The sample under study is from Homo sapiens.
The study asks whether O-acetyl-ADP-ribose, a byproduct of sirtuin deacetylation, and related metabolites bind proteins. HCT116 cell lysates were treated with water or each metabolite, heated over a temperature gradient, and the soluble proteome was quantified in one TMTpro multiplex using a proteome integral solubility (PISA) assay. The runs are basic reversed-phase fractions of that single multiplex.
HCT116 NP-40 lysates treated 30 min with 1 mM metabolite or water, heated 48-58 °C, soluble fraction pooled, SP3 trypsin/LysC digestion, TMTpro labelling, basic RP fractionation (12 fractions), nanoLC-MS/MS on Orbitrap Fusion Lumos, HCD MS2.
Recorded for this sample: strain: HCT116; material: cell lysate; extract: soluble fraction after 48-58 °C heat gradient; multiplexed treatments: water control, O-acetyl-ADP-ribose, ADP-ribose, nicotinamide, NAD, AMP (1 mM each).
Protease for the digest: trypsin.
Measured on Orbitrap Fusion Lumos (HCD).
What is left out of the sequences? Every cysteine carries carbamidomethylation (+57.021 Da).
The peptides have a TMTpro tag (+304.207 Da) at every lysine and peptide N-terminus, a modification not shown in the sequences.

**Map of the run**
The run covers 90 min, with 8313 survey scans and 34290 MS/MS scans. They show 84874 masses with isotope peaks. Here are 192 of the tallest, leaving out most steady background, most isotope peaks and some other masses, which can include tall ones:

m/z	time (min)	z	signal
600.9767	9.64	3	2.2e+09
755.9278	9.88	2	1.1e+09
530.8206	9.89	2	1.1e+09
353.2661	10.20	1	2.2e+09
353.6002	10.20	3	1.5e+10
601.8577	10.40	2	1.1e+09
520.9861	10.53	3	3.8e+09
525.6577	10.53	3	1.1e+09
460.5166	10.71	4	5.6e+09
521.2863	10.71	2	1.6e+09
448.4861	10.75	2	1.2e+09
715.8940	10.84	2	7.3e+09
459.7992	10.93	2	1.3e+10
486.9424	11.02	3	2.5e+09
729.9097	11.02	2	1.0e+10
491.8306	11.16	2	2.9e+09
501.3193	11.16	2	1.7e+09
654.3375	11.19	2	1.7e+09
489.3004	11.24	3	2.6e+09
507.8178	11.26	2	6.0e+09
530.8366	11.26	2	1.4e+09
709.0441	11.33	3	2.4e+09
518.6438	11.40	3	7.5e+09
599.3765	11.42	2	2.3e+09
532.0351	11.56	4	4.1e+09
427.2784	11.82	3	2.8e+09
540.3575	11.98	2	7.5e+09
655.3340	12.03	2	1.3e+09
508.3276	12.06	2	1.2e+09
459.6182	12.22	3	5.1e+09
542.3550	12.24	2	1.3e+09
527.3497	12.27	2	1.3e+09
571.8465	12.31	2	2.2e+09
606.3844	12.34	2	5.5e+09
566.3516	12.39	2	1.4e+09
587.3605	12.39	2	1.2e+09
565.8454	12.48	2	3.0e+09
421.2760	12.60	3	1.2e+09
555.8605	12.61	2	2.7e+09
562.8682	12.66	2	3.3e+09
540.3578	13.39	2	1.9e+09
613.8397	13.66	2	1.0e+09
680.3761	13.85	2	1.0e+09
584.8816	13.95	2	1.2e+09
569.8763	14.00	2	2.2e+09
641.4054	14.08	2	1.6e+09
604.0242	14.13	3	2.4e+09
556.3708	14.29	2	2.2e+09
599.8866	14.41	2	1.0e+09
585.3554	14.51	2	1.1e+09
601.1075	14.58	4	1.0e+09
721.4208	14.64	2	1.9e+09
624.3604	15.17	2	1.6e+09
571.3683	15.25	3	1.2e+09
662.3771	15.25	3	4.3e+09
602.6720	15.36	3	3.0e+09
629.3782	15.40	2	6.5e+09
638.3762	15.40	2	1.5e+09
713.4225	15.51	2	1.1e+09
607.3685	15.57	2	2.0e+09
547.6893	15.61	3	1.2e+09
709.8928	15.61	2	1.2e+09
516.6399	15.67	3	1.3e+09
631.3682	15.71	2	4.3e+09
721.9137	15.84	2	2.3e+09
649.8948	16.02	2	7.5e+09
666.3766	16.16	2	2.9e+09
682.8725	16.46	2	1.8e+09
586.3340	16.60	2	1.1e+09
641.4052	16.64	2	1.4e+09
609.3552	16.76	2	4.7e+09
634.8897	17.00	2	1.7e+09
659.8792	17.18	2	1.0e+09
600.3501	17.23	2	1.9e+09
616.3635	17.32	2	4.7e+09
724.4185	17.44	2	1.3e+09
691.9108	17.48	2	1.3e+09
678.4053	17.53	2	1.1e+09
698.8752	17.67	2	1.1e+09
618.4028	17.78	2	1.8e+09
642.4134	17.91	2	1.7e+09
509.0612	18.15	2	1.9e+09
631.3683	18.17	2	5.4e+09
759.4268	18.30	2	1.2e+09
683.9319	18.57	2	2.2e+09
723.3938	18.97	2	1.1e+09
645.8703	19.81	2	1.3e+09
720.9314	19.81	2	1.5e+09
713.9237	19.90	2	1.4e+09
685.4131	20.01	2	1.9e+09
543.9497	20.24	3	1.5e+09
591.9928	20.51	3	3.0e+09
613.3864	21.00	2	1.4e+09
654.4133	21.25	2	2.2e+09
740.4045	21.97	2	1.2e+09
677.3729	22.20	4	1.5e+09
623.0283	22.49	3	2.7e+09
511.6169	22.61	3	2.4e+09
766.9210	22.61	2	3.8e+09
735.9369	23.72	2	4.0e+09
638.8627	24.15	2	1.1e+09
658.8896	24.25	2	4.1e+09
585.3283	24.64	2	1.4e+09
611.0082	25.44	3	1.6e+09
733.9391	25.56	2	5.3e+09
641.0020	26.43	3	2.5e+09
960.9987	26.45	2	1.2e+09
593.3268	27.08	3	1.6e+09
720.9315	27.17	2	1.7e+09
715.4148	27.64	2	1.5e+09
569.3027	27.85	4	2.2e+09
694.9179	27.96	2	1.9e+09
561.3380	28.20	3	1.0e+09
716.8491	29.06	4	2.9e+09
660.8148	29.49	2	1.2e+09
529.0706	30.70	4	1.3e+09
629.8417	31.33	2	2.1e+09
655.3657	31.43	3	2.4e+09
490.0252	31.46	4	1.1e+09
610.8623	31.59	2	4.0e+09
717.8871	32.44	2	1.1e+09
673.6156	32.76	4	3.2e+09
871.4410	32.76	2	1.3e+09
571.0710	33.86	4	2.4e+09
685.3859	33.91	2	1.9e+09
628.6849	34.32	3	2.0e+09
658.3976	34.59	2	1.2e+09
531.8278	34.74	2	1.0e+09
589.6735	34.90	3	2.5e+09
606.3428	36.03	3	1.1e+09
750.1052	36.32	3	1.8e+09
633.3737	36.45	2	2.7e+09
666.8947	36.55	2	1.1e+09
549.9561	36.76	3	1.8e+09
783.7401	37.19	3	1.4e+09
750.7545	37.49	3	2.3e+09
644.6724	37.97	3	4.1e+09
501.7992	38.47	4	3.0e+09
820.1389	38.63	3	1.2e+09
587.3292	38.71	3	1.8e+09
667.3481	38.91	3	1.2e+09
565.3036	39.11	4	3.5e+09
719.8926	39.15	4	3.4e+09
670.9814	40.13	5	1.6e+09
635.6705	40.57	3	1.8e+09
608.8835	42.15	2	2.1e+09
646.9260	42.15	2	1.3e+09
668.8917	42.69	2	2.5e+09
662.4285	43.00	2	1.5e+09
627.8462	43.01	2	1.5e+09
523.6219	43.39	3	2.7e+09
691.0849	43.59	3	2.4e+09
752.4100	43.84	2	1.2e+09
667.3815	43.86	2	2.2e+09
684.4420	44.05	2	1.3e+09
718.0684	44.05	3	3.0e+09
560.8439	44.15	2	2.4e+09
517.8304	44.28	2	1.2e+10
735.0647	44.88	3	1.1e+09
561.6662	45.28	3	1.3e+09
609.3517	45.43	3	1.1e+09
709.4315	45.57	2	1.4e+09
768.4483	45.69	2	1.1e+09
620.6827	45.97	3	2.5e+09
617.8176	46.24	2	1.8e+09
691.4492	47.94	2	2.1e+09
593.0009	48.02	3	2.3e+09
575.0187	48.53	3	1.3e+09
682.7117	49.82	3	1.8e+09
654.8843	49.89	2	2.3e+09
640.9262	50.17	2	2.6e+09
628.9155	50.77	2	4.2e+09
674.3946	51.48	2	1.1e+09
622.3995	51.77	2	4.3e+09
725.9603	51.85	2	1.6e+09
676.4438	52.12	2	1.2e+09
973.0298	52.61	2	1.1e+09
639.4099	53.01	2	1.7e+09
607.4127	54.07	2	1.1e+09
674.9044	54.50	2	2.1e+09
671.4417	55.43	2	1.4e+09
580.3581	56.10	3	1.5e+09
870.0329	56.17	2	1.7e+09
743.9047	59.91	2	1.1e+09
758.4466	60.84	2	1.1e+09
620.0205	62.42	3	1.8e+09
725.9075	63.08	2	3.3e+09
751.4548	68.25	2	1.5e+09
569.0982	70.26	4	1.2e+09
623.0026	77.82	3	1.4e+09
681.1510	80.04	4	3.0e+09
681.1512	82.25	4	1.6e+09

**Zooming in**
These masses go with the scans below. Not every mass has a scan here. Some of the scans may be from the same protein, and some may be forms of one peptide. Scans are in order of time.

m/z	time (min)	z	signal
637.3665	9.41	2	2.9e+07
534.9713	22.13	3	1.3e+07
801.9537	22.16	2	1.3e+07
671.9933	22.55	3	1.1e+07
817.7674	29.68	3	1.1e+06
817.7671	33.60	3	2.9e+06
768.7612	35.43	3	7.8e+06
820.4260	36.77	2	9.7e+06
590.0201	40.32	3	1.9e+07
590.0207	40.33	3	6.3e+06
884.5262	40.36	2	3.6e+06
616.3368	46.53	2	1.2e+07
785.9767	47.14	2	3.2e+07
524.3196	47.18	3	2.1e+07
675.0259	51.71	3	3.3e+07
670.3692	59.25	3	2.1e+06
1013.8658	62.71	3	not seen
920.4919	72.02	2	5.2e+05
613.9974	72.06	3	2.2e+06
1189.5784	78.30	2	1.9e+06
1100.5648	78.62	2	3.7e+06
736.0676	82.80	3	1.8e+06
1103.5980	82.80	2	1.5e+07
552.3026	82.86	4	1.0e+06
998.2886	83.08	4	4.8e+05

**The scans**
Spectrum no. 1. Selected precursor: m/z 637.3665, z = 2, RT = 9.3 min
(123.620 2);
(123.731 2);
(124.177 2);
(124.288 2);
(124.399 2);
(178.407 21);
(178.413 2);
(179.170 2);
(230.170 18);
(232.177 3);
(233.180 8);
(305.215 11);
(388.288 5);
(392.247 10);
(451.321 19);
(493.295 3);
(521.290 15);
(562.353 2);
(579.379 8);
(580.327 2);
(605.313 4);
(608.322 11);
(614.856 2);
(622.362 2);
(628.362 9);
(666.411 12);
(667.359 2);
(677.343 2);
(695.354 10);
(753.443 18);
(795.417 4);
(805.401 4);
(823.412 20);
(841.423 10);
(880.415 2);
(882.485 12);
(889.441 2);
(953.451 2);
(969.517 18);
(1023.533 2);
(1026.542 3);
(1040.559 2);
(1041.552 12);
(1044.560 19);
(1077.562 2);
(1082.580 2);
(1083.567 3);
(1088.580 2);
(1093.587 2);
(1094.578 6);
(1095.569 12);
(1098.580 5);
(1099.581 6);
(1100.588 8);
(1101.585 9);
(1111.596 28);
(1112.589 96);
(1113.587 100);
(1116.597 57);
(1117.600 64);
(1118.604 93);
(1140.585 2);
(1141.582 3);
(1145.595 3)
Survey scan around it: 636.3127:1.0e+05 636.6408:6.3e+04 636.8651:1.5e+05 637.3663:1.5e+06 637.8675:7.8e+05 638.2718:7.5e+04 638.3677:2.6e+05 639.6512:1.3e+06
ID: STDSGAK, probability 0.95
Protein: Zinc finger ZZ-type and EF-hand domain-containing protein 1 (ZZEF1, O43149)
Ions assigned:
- whole tag, 305.22
- b1+, 392.25
- y1+, 451.32
- b2+, 493.30
- y3-NH3+, 562.35
- y3+, 579.38
- a3+, 580.33
- b3+, 608.32
- p-H2O++, 628.36
- y4+, 666.41
- a4+, 667.36
- b4-H2O+, 677.34
- b4+, 695.35
- a6+, 795.42
- b6-H2O+, 805.40
- b6+, 823.41
- y6+, 882.49

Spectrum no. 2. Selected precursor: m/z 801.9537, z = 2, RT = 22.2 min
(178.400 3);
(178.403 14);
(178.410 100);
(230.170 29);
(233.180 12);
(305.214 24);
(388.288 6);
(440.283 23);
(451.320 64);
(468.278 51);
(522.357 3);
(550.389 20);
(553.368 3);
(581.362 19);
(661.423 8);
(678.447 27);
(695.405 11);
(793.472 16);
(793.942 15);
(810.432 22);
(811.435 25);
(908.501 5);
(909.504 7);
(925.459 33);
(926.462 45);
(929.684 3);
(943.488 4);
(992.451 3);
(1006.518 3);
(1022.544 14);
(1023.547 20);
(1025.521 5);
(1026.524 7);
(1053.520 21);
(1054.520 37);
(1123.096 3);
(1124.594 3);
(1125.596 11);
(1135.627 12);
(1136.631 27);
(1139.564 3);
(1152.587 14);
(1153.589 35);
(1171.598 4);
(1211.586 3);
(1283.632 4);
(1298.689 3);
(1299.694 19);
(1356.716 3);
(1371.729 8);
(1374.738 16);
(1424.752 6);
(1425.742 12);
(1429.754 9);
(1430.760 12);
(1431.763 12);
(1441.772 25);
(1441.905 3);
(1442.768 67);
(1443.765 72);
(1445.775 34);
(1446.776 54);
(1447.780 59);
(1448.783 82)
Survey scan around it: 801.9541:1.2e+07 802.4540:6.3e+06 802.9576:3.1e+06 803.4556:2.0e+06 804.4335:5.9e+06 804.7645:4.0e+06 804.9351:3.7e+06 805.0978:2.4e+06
ID: YLNDDQVK, probability 0.99
Protein: Splicing factor U2AF 65 kDa subunit (U2AF2, P26368)
Ions assigned:
- whole tag, 305.21
- a1+, 440.28
- y1+, 451.32
- b1+, 468.28
- y2+, 550.39
- a2+, 553.37
- b2+, 581.36
- y3-NH3+, 661.42
- y3+, 678.45
- b3+, 695.41
- y4+, 793.47
- b4+, 810.43
- y5+, 908.50
- b5+, 925.46
- y6+, 1022.54
- a6+, 1025.52
- b6+, 1053.52
- a7+, 1124.59
- y7+, 1135.63
- b7+, 1152.59

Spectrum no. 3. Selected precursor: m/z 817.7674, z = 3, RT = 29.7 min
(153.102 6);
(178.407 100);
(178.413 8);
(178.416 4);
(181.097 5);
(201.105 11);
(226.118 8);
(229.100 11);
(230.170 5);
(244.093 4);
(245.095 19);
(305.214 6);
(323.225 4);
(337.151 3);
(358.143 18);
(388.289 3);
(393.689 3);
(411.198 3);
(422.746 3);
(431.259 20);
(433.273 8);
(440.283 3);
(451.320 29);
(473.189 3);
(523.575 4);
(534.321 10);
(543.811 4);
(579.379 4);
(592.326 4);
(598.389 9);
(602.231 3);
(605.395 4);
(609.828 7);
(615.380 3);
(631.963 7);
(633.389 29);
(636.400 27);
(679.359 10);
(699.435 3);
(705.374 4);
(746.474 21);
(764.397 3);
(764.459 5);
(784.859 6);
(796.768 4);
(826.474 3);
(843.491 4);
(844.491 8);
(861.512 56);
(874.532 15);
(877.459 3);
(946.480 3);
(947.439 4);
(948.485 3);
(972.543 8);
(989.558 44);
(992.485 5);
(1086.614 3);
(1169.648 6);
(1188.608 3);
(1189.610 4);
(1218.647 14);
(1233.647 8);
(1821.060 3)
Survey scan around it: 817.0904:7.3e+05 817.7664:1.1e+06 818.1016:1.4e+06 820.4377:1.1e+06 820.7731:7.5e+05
ID: QTVIQDPM[Oxidation]PMEPQGQK, probability 0.99
Protein: Golgi-specific brefeldin A-resistance guanine nucleotide exchange factor 1 (GBF1, Q92538)
Ions assigned:
- int. PM-CO, 201.11
- int. PQ, 226.12
- int. PM, 229.10
- int. QD, 244.09
- int. PM[Oxidation], 245.10
- whole tag, 305.21
- int. PME, 358.14
- int. PQGQ, 411.20
- y5-NH3++, 422.75
- y5++, 431.26
- b1+, 433.27
- y1+, 451.32
- int. PM[Oxidation]PM, 473.19
- b2+, 534.32
- y2+, 579.38
- int. PM[Oxidation]PME, 602.23
- a3+, 605.40
- y8++, 609.83
- b3-H2O+, 615.38
- b3+, 633.39
- y3+, 636.40
- b4+, 746.47
- y4+, 764.46
- y5-NH3+, 844.49
- y5+, 861.51
- b5+, 874.53
- b6+, 989.56
- b7+, 1086.61
- b8-CH4SO+, 1169.65
- y8+, 1218.65
- b8+, 1233.65

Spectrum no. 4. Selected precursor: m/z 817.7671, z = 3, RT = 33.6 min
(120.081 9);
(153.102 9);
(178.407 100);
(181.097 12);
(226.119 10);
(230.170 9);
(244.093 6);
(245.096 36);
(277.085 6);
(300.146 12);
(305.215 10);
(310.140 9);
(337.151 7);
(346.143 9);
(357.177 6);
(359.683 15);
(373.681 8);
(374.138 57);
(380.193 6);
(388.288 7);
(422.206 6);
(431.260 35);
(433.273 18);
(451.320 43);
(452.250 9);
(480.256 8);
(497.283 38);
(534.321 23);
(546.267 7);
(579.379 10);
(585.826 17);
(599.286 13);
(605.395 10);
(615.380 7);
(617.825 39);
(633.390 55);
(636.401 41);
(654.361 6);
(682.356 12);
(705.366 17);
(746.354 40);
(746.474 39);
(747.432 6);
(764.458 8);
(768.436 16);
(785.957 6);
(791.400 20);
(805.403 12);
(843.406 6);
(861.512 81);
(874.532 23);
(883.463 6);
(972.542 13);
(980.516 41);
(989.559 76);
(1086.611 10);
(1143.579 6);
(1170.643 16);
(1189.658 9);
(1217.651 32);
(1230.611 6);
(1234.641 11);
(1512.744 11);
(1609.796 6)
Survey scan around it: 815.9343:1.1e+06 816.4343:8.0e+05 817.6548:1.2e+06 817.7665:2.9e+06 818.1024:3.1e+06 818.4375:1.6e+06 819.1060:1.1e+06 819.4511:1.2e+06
Same precursor as scan 3, but 4 min later. A modification may sit on another residue here, which would move the fragments between the two sites. The peaks in common include that scan's b6+, b7+, y1+, y2+, y3+, y4+, y5+ and y5++.
ID: QTVIQDPMPM[Oxidation]EPQGQK, probability 0.95
Protein: Golgi-specific brefeldin A-resistance guanine nucleotide exchange factor 1 (GBF1, Q92538)
Ions assigned:
- int. PQ, 226.12
- int. QD, 244.09
- int. PM[Oxidation], 245.10
- int. M[Oxidation]E, 277.09
- whole tag, 305.22
- int. IQD, 357.18
- int. PM[Oxidation]E, 374.14
- y5++, 431.26
- b1+, 433.27
- y1+, 451.32
- b2+, 534.32
- y2+, 579.38
- y8-CH4SO++, 585.83
- a3+, 605.40
- b3-H2O+, 615.38
- y8++, 617.83
- b3+, 633.39
- y3+, 636.40
- b4+, 746.47
- y4-NH3+, 747.43
- y4+, 764.46
- y5+, 861.51
- b5+, 874.53
- b6+, 989.56
- b7+, 1086.61
- y8-CH4SO+, 1170.64
- a8+, 1189.66
- b8+, 1217.65
- y8+, 1234.64

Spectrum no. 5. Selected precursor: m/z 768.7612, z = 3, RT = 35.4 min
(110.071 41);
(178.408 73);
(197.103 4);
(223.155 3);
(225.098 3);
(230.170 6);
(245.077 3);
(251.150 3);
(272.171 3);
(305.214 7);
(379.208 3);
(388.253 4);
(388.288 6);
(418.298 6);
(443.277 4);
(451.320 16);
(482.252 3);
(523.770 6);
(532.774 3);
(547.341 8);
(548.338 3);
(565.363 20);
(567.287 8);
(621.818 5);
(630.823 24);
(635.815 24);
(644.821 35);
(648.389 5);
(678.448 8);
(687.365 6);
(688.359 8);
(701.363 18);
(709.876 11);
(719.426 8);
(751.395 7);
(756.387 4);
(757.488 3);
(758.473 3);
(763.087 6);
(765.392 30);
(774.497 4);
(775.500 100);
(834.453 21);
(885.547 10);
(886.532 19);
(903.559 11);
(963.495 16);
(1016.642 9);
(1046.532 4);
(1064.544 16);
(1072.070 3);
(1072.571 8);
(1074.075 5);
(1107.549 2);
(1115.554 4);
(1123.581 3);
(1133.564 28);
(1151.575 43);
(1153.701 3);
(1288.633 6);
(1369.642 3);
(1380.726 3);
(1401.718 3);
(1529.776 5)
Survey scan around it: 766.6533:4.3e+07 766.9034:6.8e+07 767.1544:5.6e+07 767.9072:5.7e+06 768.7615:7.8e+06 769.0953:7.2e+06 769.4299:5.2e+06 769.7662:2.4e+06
ID: LETADETSHLQPLNK, probability 0.99
Protein: Zinc finger ZZ-type and EF-hand domain-containing protein 1 (ZZEF1, O43149)
Ions assigned:
- Imm-H, 110.07
- int. SH-CO, 197.10
- int. HL-CO, 223.16
- int. SH, 225.10
- int. DE, 245.08
- int. HL, 251.15
- whole tag, 305.21
- int. HLQ, 379.21
- y4++, 388.25
- b1+, 418.30
- y1+, 451.32
- b2+, 547.34
- y2-NH3+, 548.34
- y2+, 565.36
- b9-H2O++, 635.82
- b9++, 644.82
- b3+, 648.39
- y3+, 678.45
- b10++, 701.36
- b4+, 719.43
- b11-H2O++, 756.39
- y4-H2O+, 757.49
- y4-NH3+, 758.47
- p-NH3+++, 763.09
- b11++, 765.39
- y4+, 775.50
- b5+, 834.45
- y5-NH3+, 886.53
- y5+, 903.56
- b6+, 963.50
- y6+, 1016.64
- b7-H2O+, 1046.53
- b7+, 1064.54
- a8+, 1123.58
- b8-H2O+, 1133.56
- b8+, 1151.58
- y7+, 1153.70
- b9+, 1288.63
- b10+, 1401.72
- b11+, 1529.78

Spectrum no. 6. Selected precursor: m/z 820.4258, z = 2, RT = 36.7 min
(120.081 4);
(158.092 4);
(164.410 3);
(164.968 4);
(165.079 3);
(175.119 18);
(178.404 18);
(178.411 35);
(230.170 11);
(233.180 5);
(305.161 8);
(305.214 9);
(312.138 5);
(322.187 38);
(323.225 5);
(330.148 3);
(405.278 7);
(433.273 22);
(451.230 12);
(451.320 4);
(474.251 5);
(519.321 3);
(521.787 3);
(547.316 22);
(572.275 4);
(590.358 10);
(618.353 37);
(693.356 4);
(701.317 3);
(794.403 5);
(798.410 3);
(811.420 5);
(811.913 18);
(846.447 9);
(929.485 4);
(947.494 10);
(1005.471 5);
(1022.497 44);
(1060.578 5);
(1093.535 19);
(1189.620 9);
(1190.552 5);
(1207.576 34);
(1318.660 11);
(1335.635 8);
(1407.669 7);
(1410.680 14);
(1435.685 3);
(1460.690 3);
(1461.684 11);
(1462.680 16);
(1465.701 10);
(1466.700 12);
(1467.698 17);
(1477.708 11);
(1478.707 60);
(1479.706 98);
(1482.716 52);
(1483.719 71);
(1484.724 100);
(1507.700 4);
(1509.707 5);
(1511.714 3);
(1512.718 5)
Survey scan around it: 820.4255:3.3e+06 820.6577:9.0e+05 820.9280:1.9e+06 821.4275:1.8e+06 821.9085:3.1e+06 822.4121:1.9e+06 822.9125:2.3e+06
ID: QNAPMTLEEFR, probability 0.99
Protein: Golgi-specific brefeldin A-resistance guanine nucleotide exchange factor 1 (GBF1, Q92538)
Ions assigned:
- Imm-F, 120.08
- y1-NH3+, 158.09
- y1+, 175.12
- y2-NH3+, 305.16
- whole tag, 305.21
- int. PMT-H2O, 312.14
- y2+, 322.19
- int. PMT, 330.15
- a1+, 405.28
- b1+, 433.27
- y3+, 451.23
- a2+, 519.32
- b2+, 547.32
- int. PMTLE, 572.28
- a3+, 590.36
- b3+, 618.35
- y5+, 693.36
- int. PMTLEE, 701.32
- y6+, 794.40
- p-H2O++, 811.42
- p-NH3++, 811.91
- b5+, 846.45
- b6-H2O+, 929.49
- b6+, 947.49
- y8-NH3+, 1005.47
- y8+, 1022.50
- b7+, 1060.58
- y9+, 1093.54
- b8+, 1189.62
- y10-NH3+, 1190.55
- y10+, 1207.58
- b9+, 1318.66

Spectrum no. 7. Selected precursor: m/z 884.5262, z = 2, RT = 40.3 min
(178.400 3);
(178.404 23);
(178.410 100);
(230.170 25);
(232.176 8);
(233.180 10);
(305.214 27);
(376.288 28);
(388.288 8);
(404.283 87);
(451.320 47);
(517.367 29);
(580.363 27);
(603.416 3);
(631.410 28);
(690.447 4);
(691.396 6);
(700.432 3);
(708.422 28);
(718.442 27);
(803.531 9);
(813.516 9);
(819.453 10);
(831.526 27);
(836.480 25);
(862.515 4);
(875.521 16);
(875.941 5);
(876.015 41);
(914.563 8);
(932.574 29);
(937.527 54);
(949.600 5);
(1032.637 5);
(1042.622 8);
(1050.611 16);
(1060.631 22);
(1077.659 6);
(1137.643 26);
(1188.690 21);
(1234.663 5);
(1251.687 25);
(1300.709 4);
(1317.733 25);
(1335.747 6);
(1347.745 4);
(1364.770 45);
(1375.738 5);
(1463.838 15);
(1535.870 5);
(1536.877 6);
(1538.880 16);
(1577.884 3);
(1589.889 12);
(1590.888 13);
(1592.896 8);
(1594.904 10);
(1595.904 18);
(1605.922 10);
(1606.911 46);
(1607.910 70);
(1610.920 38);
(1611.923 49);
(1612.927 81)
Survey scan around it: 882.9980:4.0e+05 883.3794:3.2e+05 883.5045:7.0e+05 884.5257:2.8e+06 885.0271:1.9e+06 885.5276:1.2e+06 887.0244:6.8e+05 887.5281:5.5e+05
ID: VLNSLTQQEK, probability 0.99
Protein: Golgi-specific brefeldin A-resistance guanine nucleotide exchange factor 1 (GBF1, Q92538)
Ions assigned:
- whole tag, 305.21
- a1+, 376.29
- b1+, 404.28
- y1+, 451.32
- b2+, 517.37
- y2+, 580.36
- a3+, 603.42
- b3+, 631.41
- a4+, 690.45
- y3-NH3+, 691.40
- b4-H2O+, 700.43
- y3+, 708.42
- b4+, 718.44
- a5+, 803.53
- b5-H2O+, 813.52
- y4-NH3+, 819.45
- b5+, 831.53
- y4+, 836.48
- p-H2O++, 875.52
- p-NH3++, 876.02
- b6-H2O+, 914.56
- b6+, 932.57
- y5+, 937.53
- a7+, 1032.64
- b7-H2O+, 1042.62
- y6+, 1050.61
- b7+, 1060.63
- y7+, 1137.64
- b8+, 1188.69
- y8-NH3+, 1234.66
- y8+, 1251.69
- b9-NH3+, 1300.71
- b9+, 1317.73
- y9-NH3+, 1347.75
- y9+, 1364.77

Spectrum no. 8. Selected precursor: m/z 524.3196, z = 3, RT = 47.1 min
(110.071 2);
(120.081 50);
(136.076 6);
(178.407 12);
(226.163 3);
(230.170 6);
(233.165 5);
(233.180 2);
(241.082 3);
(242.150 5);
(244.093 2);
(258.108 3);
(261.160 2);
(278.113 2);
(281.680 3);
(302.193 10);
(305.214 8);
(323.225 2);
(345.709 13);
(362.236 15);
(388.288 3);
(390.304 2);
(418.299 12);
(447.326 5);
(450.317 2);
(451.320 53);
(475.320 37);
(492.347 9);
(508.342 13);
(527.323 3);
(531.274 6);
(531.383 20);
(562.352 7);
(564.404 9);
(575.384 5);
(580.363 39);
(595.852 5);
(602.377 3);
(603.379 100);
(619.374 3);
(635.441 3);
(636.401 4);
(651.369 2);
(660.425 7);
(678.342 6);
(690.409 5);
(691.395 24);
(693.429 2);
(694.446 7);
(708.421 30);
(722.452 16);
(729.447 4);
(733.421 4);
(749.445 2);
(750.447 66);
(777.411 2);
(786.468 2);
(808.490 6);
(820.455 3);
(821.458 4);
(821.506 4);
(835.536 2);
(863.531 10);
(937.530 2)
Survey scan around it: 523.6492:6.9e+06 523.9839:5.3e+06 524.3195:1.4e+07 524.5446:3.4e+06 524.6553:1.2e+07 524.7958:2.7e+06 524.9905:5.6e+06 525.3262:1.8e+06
ID: GIQFLQEK, probability 0.99
Protein: Golgi-specific brefeldin A-resistance guanine nucleotide exchange factor 1 (GBF1, Q92538)
Ions assigned:
- Imm-F, 120.08
- y1++, 226.16
- int. FL-CO, 233.17
- int. IQ, 242.15
- int. QE, 258.11
- int. FL, 261.16
- y2-H2O++, 281.68
- whole tag, 305.21
- y3-H2O++, 345.71
- b1+, 362.24
- a2+, 447.33
- y1+, 451.32
- b2+, 475.32
- y2-H2O+, 562.35
- a3+, 575.38
- y2+, 580.36
- b3+, 603.38
- y3-H2O+, 690.41
- y3-NH3+, 691.40
- y3+, 708.42
- a4+, 722.45
- b4-NH3+, 733.42
- b4+, 750.45
- y4+, 821.51
- a5+, 835.54
- b5+, 863.53

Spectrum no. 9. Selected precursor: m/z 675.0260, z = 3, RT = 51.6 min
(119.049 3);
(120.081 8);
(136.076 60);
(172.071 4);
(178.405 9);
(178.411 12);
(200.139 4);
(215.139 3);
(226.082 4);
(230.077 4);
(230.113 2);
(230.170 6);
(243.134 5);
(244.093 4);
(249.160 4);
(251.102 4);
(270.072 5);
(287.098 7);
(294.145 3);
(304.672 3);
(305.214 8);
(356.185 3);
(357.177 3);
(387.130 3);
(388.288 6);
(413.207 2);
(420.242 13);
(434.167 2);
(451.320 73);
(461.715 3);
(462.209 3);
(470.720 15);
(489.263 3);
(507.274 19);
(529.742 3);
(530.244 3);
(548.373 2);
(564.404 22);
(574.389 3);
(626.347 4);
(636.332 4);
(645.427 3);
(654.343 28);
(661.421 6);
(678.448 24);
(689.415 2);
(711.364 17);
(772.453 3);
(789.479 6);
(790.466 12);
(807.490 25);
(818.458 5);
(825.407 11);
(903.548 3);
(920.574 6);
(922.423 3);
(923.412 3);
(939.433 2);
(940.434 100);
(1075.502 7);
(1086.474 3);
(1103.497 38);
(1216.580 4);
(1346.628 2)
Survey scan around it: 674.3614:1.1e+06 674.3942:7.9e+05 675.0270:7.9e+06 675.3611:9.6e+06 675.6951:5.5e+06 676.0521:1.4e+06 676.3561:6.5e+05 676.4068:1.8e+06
ID: DSFGNDYIENLK, probability 0.99
Protein: Ribokinase (RBKS, Q9H477)
Ions assigned:
- Imm-F, 120.08
- Imm-Y, 136.08
- int. GN, 172.07
- int. IE-CO, 215.14
- int. EN-H2O, 226.08
- int. ND, 230.08
- int. IE, 243.13
- int. EN, 244.09
- int. GND, 287.10
- whole tag, 305.21
- int. IEN, 357.18
- b1+, 420.24
- int. FGND, 434.17
- y1+, 451.32
- b2-H2O+, 489.26
- b2+, 507.27
- y2+, 564.40
- a3+, 626.35
- b3-H2O+, 636.33
- b3+, 654.34
- y3-NH3+, 661.42
- y3+, 678.45
- b4+, 711.36
- y4-H2O+, 789.48
- y4-NH3+, 790.47
- y4+, 807.49
- b5+, 825.41
- y5-NH3+, 903.55
- y5+, 920.57
- b6-H2O+, 922.42
- b6-NH3+, 923.41
- b6+, 940.43
- a7+, 1075.50
- b7-NH3+, 1086.47
- b7+, 1103.50
- b8+, 1216.58

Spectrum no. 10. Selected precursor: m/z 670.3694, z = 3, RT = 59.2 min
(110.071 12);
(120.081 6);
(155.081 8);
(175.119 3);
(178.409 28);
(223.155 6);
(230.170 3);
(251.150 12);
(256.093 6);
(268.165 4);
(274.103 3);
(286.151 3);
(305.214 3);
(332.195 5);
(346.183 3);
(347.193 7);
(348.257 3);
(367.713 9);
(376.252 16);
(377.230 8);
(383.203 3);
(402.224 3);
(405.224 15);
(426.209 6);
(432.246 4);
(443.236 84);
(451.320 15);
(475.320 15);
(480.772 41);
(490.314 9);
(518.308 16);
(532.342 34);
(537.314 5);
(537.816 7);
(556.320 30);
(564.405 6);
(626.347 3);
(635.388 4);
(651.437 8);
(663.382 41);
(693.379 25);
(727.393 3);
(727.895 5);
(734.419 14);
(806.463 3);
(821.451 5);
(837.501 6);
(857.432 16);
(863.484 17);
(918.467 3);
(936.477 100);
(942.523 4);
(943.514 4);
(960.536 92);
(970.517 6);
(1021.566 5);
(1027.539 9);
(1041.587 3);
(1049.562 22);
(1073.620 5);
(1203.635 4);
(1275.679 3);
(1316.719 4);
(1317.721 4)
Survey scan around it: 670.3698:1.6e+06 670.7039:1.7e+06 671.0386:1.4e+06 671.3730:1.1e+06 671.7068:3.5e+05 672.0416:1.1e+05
ID: AVGMASDIPGLHLPGGGR, probability 0.99
Protein: Golgi-specific brefeldin A-resistance guanine nucleotide exchange factor 1 (GBF1, Q92538)
Ions assigned:
- Imm-H, 110.07
- int. PG, 155.08
- y1+, 175.12
- int. LH-CO, 223.16
- int. LH, 251.15
- int. ASD-H2O, 256.09
- int. IPG, 268.17
- int. ASD, 274.10
- whole tag, 305.21
- y4+, 346.18
- y7++, 347.19
- a1+, 348.26
- b1+, 376.25
- int. PGLH, 405.22
- y5-NH3+, 426.21
- y9++, 432.25
- y5+, 443.24
- b2+, 475.32
- y10++, 480.77
- int. PGLHL, 518.31
- b3+, 532.34
- y11++, 537.31
- y11++ isotope, 537.82
- y6+, 556.32
- a4+, 635.39
- b4+, 663.38
- y7+, 693.38
- b12++, 727.39
- b12++ isotope, 727.90
- b5+, 734.42
- y8+, 806.46
- b6+, 821.45
- y9+, 863.48
- b7-H2O+, 918.47
- b7+, 936.48
- y10-NH3+, 943.51
- y10+, 960.54
- a8+, 1021.57
- b8+, 1049.56
- y11+, 1073.62
- b10+, 1203.64
- y13+, 1275.68
- b11+, 1316.72
- b11+ isotope, 1317.72

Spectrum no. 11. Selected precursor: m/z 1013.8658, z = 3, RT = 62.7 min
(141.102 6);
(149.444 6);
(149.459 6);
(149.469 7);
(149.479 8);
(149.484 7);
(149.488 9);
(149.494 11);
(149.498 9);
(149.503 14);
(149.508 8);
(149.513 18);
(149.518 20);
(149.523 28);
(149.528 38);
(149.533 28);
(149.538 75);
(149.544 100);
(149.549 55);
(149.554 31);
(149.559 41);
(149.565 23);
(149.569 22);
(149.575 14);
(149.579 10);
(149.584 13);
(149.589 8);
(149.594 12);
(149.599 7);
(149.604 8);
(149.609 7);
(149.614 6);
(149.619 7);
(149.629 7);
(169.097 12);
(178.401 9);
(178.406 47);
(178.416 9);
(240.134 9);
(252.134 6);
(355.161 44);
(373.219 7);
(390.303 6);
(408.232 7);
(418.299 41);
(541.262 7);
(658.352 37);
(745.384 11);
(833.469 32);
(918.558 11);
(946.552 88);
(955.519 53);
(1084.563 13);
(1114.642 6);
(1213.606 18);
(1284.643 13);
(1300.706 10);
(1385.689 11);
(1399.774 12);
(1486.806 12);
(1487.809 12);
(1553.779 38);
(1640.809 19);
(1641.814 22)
ID: LPSSSGLPAADVSPATAEEPLSPSTPTR, probability 0.99
Protein: Zinc finger ZZ-type and EF-hand domain-containing protein 1 (ZZEF1, O43149)
Ions assigned:
- int. PAA, 240.13
- int. PAAD, 355.16
- y3+, 373.22
- a1+, 390.30
- b1+, 418.30
- int. PAADVS, 541.26
- y6+, 658.35
- y7+, 745.38
- b6+, 833.47
- a7+, 918.56
- b7+, 946.55
- y9+, 955.52
- y10+, 1084.56
- b9+, 1114.64
- y11+, 1213.61
- y12+, 1284.64
- b11+, 1300.71
- y13+, 1385.69
- b12+, 1399.77
- b13+, 1486.81
- b13+ isotope, 1487.81
- y15+, 1553.78
- y16+, 1640.81
- y16+ isotope, 1641.81

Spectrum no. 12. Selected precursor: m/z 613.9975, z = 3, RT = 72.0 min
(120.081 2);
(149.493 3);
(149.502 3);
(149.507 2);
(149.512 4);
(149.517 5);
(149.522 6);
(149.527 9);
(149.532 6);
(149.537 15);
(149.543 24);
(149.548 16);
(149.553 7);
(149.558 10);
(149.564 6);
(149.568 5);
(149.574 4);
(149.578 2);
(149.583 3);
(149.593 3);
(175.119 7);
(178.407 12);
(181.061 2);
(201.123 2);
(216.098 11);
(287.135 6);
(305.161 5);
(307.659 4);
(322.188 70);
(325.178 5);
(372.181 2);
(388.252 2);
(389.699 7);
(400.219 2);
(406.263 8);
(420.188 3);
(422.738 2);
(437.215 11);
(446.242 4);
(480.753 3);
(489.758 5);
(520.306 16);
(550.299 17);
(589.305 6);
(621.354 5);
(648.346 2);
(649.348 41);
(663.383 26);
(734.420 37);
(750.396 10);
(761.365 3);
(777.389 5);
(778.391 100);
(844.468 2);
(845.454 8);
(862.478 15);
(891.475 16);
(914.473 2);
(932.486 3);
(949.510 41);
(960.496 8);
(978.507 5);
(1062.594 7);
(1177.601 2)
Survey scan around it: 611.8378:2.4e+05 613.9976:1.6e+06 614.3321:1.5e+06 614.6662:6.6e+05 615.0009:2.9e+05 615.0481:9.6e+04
ID: TNEEISQAILDFR, probability 0.99
Protein: Pirin (PIR, O00625)
Ions assigned:
- Imm-F, 120.08
- y1+, 175.12
- int. IS, 201.12
- int. SQ, 216.10
- int. SQA, 287.14
- y2-NH3+, 305.16
- y2+, 322.19
- int. ISQA, 400.22
- b1+, 406.26
- y3-NH3+, 420.19
- y7-H2O++, 422.74
- y3+, 437.22
- b2+, 520.31
- y4+, 550.30
- a3+, 621.35
- b3+, 649.35
- y5+, 663.38
- y6+, 734.42
- a4+, 750.40
- b4-NH3+, 761.37
- b4+, 778.39
- y7-H2O+, 844.47
- y7-NH3+, 845.45
- y7+, 862.48
- b5+, 891.48
- y8-NH3+, 932.49
- y8+, 949.51
- b6-H2O+, 960.50
- b6+, 978.51
- y9+, 1062.59
- b8+, 1177.60

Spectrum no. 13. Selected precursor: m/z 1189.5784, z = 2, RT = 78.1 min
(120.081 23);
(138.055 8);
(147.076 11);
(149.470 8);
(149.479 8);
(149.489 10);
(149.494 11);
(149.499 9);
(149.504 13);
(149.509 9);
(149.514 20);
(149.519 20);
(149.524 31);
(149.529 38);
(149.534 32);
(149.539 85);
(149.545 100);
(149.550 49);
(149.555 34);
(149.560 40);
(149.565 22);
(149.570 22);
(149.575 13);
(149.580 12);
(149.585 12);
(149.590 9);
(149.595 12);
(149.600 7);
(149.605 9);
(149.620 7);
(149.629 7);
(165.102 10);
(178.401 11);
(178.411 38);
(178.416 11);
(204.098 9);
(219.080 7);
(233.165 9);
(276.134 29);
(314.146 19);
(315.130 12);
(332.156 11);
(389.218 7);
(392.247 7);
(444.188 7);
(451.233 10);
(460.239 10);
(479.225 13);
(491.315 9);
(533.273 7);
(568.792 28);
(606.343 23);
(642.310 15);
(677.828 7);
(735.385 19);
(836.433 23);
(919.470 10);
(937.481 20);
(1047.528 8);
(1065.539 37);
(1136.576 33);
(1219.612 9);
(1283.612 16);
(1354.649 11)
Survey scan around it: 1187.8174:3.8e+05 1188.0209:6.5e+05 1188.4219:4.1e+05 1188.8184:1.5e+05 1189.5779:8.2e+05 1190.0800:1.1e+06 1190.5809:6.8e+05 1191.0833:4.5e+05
ID: SVDETTQAM[Oxidation]AFDGIIFQGQ, probability 0.99
Protein: Splicing factor U2AF 65 kDa subunit (U2AF2, P26368)
Ions assigned:
- Imm-F, 120.08
- y1+, 147.08
- y2+, 204.10
- y3-H2O+, 314.15
- y3-NH3+, 315.13
- y3+, 332.16
- int. IFQ, 389.22
- b1+, 392.25
- y4+, 479.23
- b2+, 491.32
- b3+, 606.34
- b4+, 735.39
- b5+, 836.43
- b6-H2O+, 919.47
- b6+, 937.48
- b7-H2O+, 1047.53
- b7+, 1065.54
- b8+, 1136.58
- b9-CH4SO+, 1219.61
- b9+, 1283.61
- b10+, 1354.65

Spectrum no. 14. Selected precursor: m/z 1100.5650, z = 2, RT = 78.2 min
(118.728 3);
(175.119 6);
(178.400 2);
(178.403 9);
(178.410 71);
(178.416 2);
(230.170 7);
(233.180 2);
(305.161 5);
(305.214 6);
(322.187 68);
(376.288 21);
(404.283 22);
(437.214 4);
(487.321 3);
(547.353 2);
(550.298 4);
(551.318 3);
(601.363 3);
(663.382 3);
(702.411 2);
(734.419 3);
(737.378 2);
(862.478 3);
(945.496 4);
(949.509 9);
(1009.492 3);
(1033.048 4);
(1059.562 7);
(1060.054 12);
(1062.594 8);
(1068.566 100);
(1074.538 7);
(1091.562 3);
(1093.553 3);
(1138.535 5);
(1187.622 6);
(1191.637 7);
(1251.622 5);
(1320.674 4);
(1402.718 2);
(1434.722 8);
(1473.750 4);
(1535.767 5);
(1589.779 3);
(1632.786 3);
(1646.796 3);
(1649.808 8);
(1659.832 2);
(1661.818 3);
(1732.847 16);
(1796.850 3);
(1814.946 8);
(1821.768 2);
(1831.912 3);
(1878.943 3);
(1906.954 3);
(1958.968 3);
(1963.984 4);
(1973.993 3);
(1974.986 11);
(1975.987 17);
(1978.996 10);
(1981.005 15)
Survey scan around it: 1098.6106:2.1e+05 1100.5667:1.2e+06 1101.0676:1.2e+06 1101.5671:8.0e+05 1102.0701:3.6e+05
Compared with scan 12, this peptide measures about 360.14 Da heavier. Recurring here: scan 12's y2+, y3+, y4+, y5+, y6+, y7+, y8+ and y9+. Shifted by that mass: that scan's b3+ to 1009.49 (b6+ here), b4+ to 1138.54 (b7+ here), b5+ to 1251.62 (b8+ here).
ID: VM[Oxidation]NTNEEISQAILDFR, probability 0.99
Protein: Pirin (PIR, O00625)
Ions assigned:
- y1+, 175.12
- y2-NH3+, 305.16
- whole tag, 305.21
- y2+, 322.19
- a1+, 376.29
- b1+, 404.28
- y3+, 437.21
- b2-CH4SO+, 487.32
- y4+, 550.30
- b2+, 551.32
- b3-CH4SO+, 601.36
- y5+, 663.38
- b4-CH4SO+, 702.41
- y6+, 734.42
- y7+, 862.48
- b6-CH4SO+, 945.50
- y8+, 949.51
- b6+, 1009.49
- y9+, 1062.59
- p-CH4SO++, 1068.57
- b7-CH4SO+, 1074.54
- p-H2O++, 1091.56
- b7+, 1138.54
- b8-CH4SO+, 1187.62
- y10+, 1191.64
- b8+, 1251.62
- y11+, 1320.67
- b10-CH4SO+, 1402.72
- y12+, 1434.72
- b11-CH4SO+, 1473.75
- y13+, 1535.77
- y14-NH3+, 1632.79
- y14+, 1649.81
- y15-CH4SO+, 1732.85
- y15+, 1796.85
- b14-CH4SO+, 1814.95
- b14+, 1878.94

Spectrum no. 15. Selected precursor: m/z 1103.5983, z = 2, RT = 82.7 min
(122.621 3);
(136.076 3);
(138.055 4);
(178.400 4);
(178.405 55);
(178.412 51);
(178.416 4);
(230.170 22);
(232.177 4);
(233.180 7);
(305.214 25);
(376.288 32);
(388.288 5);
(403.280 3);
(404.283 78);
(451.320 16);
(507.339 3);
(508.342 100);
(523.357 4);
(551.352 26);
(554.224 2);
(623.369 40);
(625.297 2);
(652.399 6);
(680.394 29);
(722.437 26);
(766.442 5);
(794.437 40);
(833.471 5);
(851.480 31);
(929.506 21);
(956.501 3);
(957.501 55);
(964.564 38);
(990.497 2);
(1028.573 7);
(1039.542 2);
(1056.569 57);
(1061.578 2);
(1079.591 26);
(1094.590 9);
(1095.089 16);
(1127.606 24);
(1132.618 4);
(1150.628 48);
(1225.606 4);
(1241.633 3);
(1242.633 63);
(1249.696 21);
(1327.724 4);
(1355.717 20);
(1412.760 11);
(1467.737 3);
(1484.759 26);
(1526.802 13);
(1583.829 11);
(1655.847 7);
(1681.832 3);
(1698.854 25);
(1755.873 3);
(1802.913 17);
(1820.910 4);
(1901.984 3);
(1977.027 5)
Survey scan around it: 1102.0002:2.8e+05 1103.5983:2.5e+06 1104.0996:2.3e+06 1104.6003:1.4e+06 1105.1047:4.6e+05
ID: VFENYVADIEVDGK, probability 0.99
Protein: Transforming protein RhoA (RHOA, P61586) (or a close relative)
Ions assigned:
- Imm-Y, 136.08
- whole tag, 305.21
- a1+, 376.29
- b1+, 404.28
- y1+, 451.32
- y2+, 508.34
- a2+, 523.36
- b2+, 551.35
- int. FENY, 554.22
- y3+, 623.37
- a3+, 652.40
- b3+, 680.39
- y4+, 722.44
- a4+, 766.44
- b4+, 794.44
- y5-H2O+, 833.47
- y5+, 851.48
- a5+, 929.51
- b5+, 957.50
- y6+, 964.56
- a6+, 1028.57
- b6-NH3+, 1039.54
- b6+, 1056.57
- y7-H2O+, 1061.58
- y7+, 1079.59
- p-H2O++, 1094.59
- p-NH3++, 1095.09
- b7+, 1127.61
- y8-H2O+, 1132.62
- y8+, 1150.63
- b8-NH3+, 1225.61
- b8+, 1242.63
- y9+, 1249.70
- a9+, 1327.72
- b9+, 1355.72
- y10+, 1412.76
- b10-NH3+, 1467.74
- b10+, 1484.76
- y11+, 1526.80
- b11+, 1583.83
- y12+, 1655.85
- b12-NH3+, 1681.83
- b12+, 1698.85
- b13+, 1755.87
- y13+, 1802.91

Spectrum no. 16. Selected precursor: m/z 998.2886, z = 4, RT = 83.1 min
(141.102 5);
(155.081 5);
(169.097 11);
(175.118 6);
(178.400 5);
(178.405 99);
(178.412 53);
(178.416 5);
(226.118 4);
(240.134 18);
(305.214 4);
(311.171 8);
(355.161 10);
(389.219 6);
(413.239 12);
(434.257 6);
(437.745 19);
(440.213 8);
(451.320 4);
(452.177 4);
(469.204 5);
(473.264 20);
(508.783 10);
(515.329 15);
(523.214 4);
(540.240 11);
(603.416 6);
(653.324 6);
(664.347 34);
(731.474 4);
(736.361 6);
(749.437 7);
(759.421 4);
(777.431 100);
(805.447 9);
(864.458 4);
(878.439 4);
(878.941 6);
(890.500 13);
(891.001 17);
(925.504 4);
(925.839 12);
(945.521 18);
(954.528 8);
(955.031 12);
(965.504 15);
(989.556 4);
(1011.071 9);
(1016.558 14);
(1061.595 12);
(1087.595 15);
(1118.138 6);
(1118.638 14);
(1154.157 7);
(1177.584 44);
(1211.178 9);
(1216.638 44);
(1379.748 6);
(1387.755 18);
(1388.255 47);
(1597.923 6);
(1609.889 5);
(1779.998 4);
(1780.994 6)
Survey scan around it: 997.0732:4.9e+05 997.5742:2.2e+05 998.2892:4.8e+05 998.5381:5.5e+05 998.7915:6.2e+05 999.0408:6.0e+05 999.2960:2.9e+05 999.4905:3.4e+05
ID: ETELPAAAEPGAENALTLQGLKPDTAYDLQVR, probability 0.99
Protein: Receptor-type tyrosine-protein phosphatase S (PTPRS, Q13332)
Ions assigned:
- int. PA-CO, 141.10
- int. PG, 155.08
- int. PA, 169.10
- y1+, 175.12
- int. PGA, 226.12
- int. PAA, 240.13
- whole tag, 305.21
- int. PAAA, 311.17
- int. AEPG, 355.16
- b1+, 434.26
- int. PAAAE, 440.21
- int. PGAEN, 469.20
- y4+, 515.33
- int. PGAENA, 540.24
- int. GLK, 603.42
- b3+, 664.35
- int. QGLK, 731.47
- a4+, 749.44
- b4-H2O+, 759.42
- b4+, 777.43
- y11++, 805.45
- y7+, 864.46
- y13++, 890.50
- y13++ isotope, 891.00
- y23+++, 925.50
- y23+++ isotope, 925.84
- b6+, 945.52
- y14++, 954.53
- y14++ isotope, 955.03
- y8+, 965.50
- y15++, 1011.07
- b7+, 1016.56
- y16++, 1061.60
- b8+, 1087.60
- y17++, 1118.14
- y17++ isotope, 1118.64
- y10+, 1177.58
- b9+, 1216.64
- y23++, 1387.76
- y23++ isotope, 1388.26
- y11+, 1609.89
- y13+, 1780.00
- y13+ isotope, 1780.99

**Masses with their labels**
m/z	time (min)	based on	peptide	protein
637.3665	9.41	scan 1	STDSGAK	ZZEF1
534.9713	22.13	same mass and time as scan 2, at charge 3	YLNDDQVK	U2AF2
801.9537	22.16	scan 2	YLNDDQVK	U2AF2
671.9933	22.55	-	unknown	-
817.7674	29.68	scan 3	QTVIQDPM[Oxidation]PMEPQGQK	GBF1
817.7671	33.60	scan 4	QTVIQDPMPM[Oxidation]EPQGQK	GBF1
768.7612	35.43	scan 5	LETADETSHLQPLNK	ZZEF1
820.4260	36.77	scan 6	QNAPMTLEEFR	GBF1
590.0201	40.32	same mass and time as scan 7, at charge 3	VLNSLTQQEK	GBF1
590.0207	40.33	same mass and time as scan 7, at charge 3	VLNSLTQQEK	GBF1
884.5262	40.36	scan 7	VLNSLTQQEK	GBF1
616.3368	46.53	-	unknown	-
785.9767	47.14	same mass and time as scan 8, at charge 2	GIQFLQEK	GBF1
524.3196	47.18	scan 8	GIQFLQEK	GBF1
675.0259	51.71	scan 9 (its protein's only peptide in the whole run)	DSFGNDYIENLK	RBKS (rests on one peptide)
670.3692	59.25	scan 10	AVGMASDIPGLHLPGGGR	GBF1
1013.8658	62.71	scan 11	LPSSSGLPAADVSPATAEEPLSPSTPTR	ZZEF1
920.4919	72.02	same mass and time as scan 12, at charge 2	TNEEISQAILDFR	PIR
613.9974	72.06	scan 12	TNEEISQAILDFR	PIR
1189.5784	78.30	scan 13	SVDETTQAM[Oxidation]AFDGIIFQGQ	U2AF2
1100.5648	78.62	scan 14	VM[Oxidation]NTNEEISQAILDFR	PIR
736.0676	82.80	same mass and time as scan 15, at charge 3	VFENYVADIEVDGK	RHOA (or a close relative)
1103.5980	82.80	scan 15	VFENYVADIEVDGK	RHOA (or a close relative)
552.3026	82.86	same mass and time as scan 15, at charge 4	VFENYVADIEVDGK	RHOA (or a close relative)
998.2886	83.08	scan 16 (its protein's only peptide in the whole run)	ETELPAAAEPGAENALTLQGLKPDTAYDLQVR	PTPRS (rests on one peptide)

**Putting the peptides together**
- Scans 1, 5 and 11: 3 peptides of Zinc finger ZZ-type and EF-hand domain-containing protein 1 (ZZEF1, O43149). These scans cover residues 981-987, 1444-1458 and 1497-1524 of its 2961 residues.
- Scans 2 and 13: 2 peptides of Splicing factor U2AF 65 kDa subunit (U2AF2, P26368). These scans cover residues 204-222 and 269-276 of its 475 residues.
- Scans 3, 4, 6, 7, 8 and 10: 5 peptides of Golgi-specific brefeldin A-resistance guanine nucleotide exchange factor 1 (GBF1, Q92538). These scans cover residues 597-606, 635-652, 718-725, 846-856 and 1720-1735 of its 1860 residues.
- Scans 12 and 14: 2 peptides of Pirin (PIR, O00625). These scans cover residues 257-272 of its 290 residues.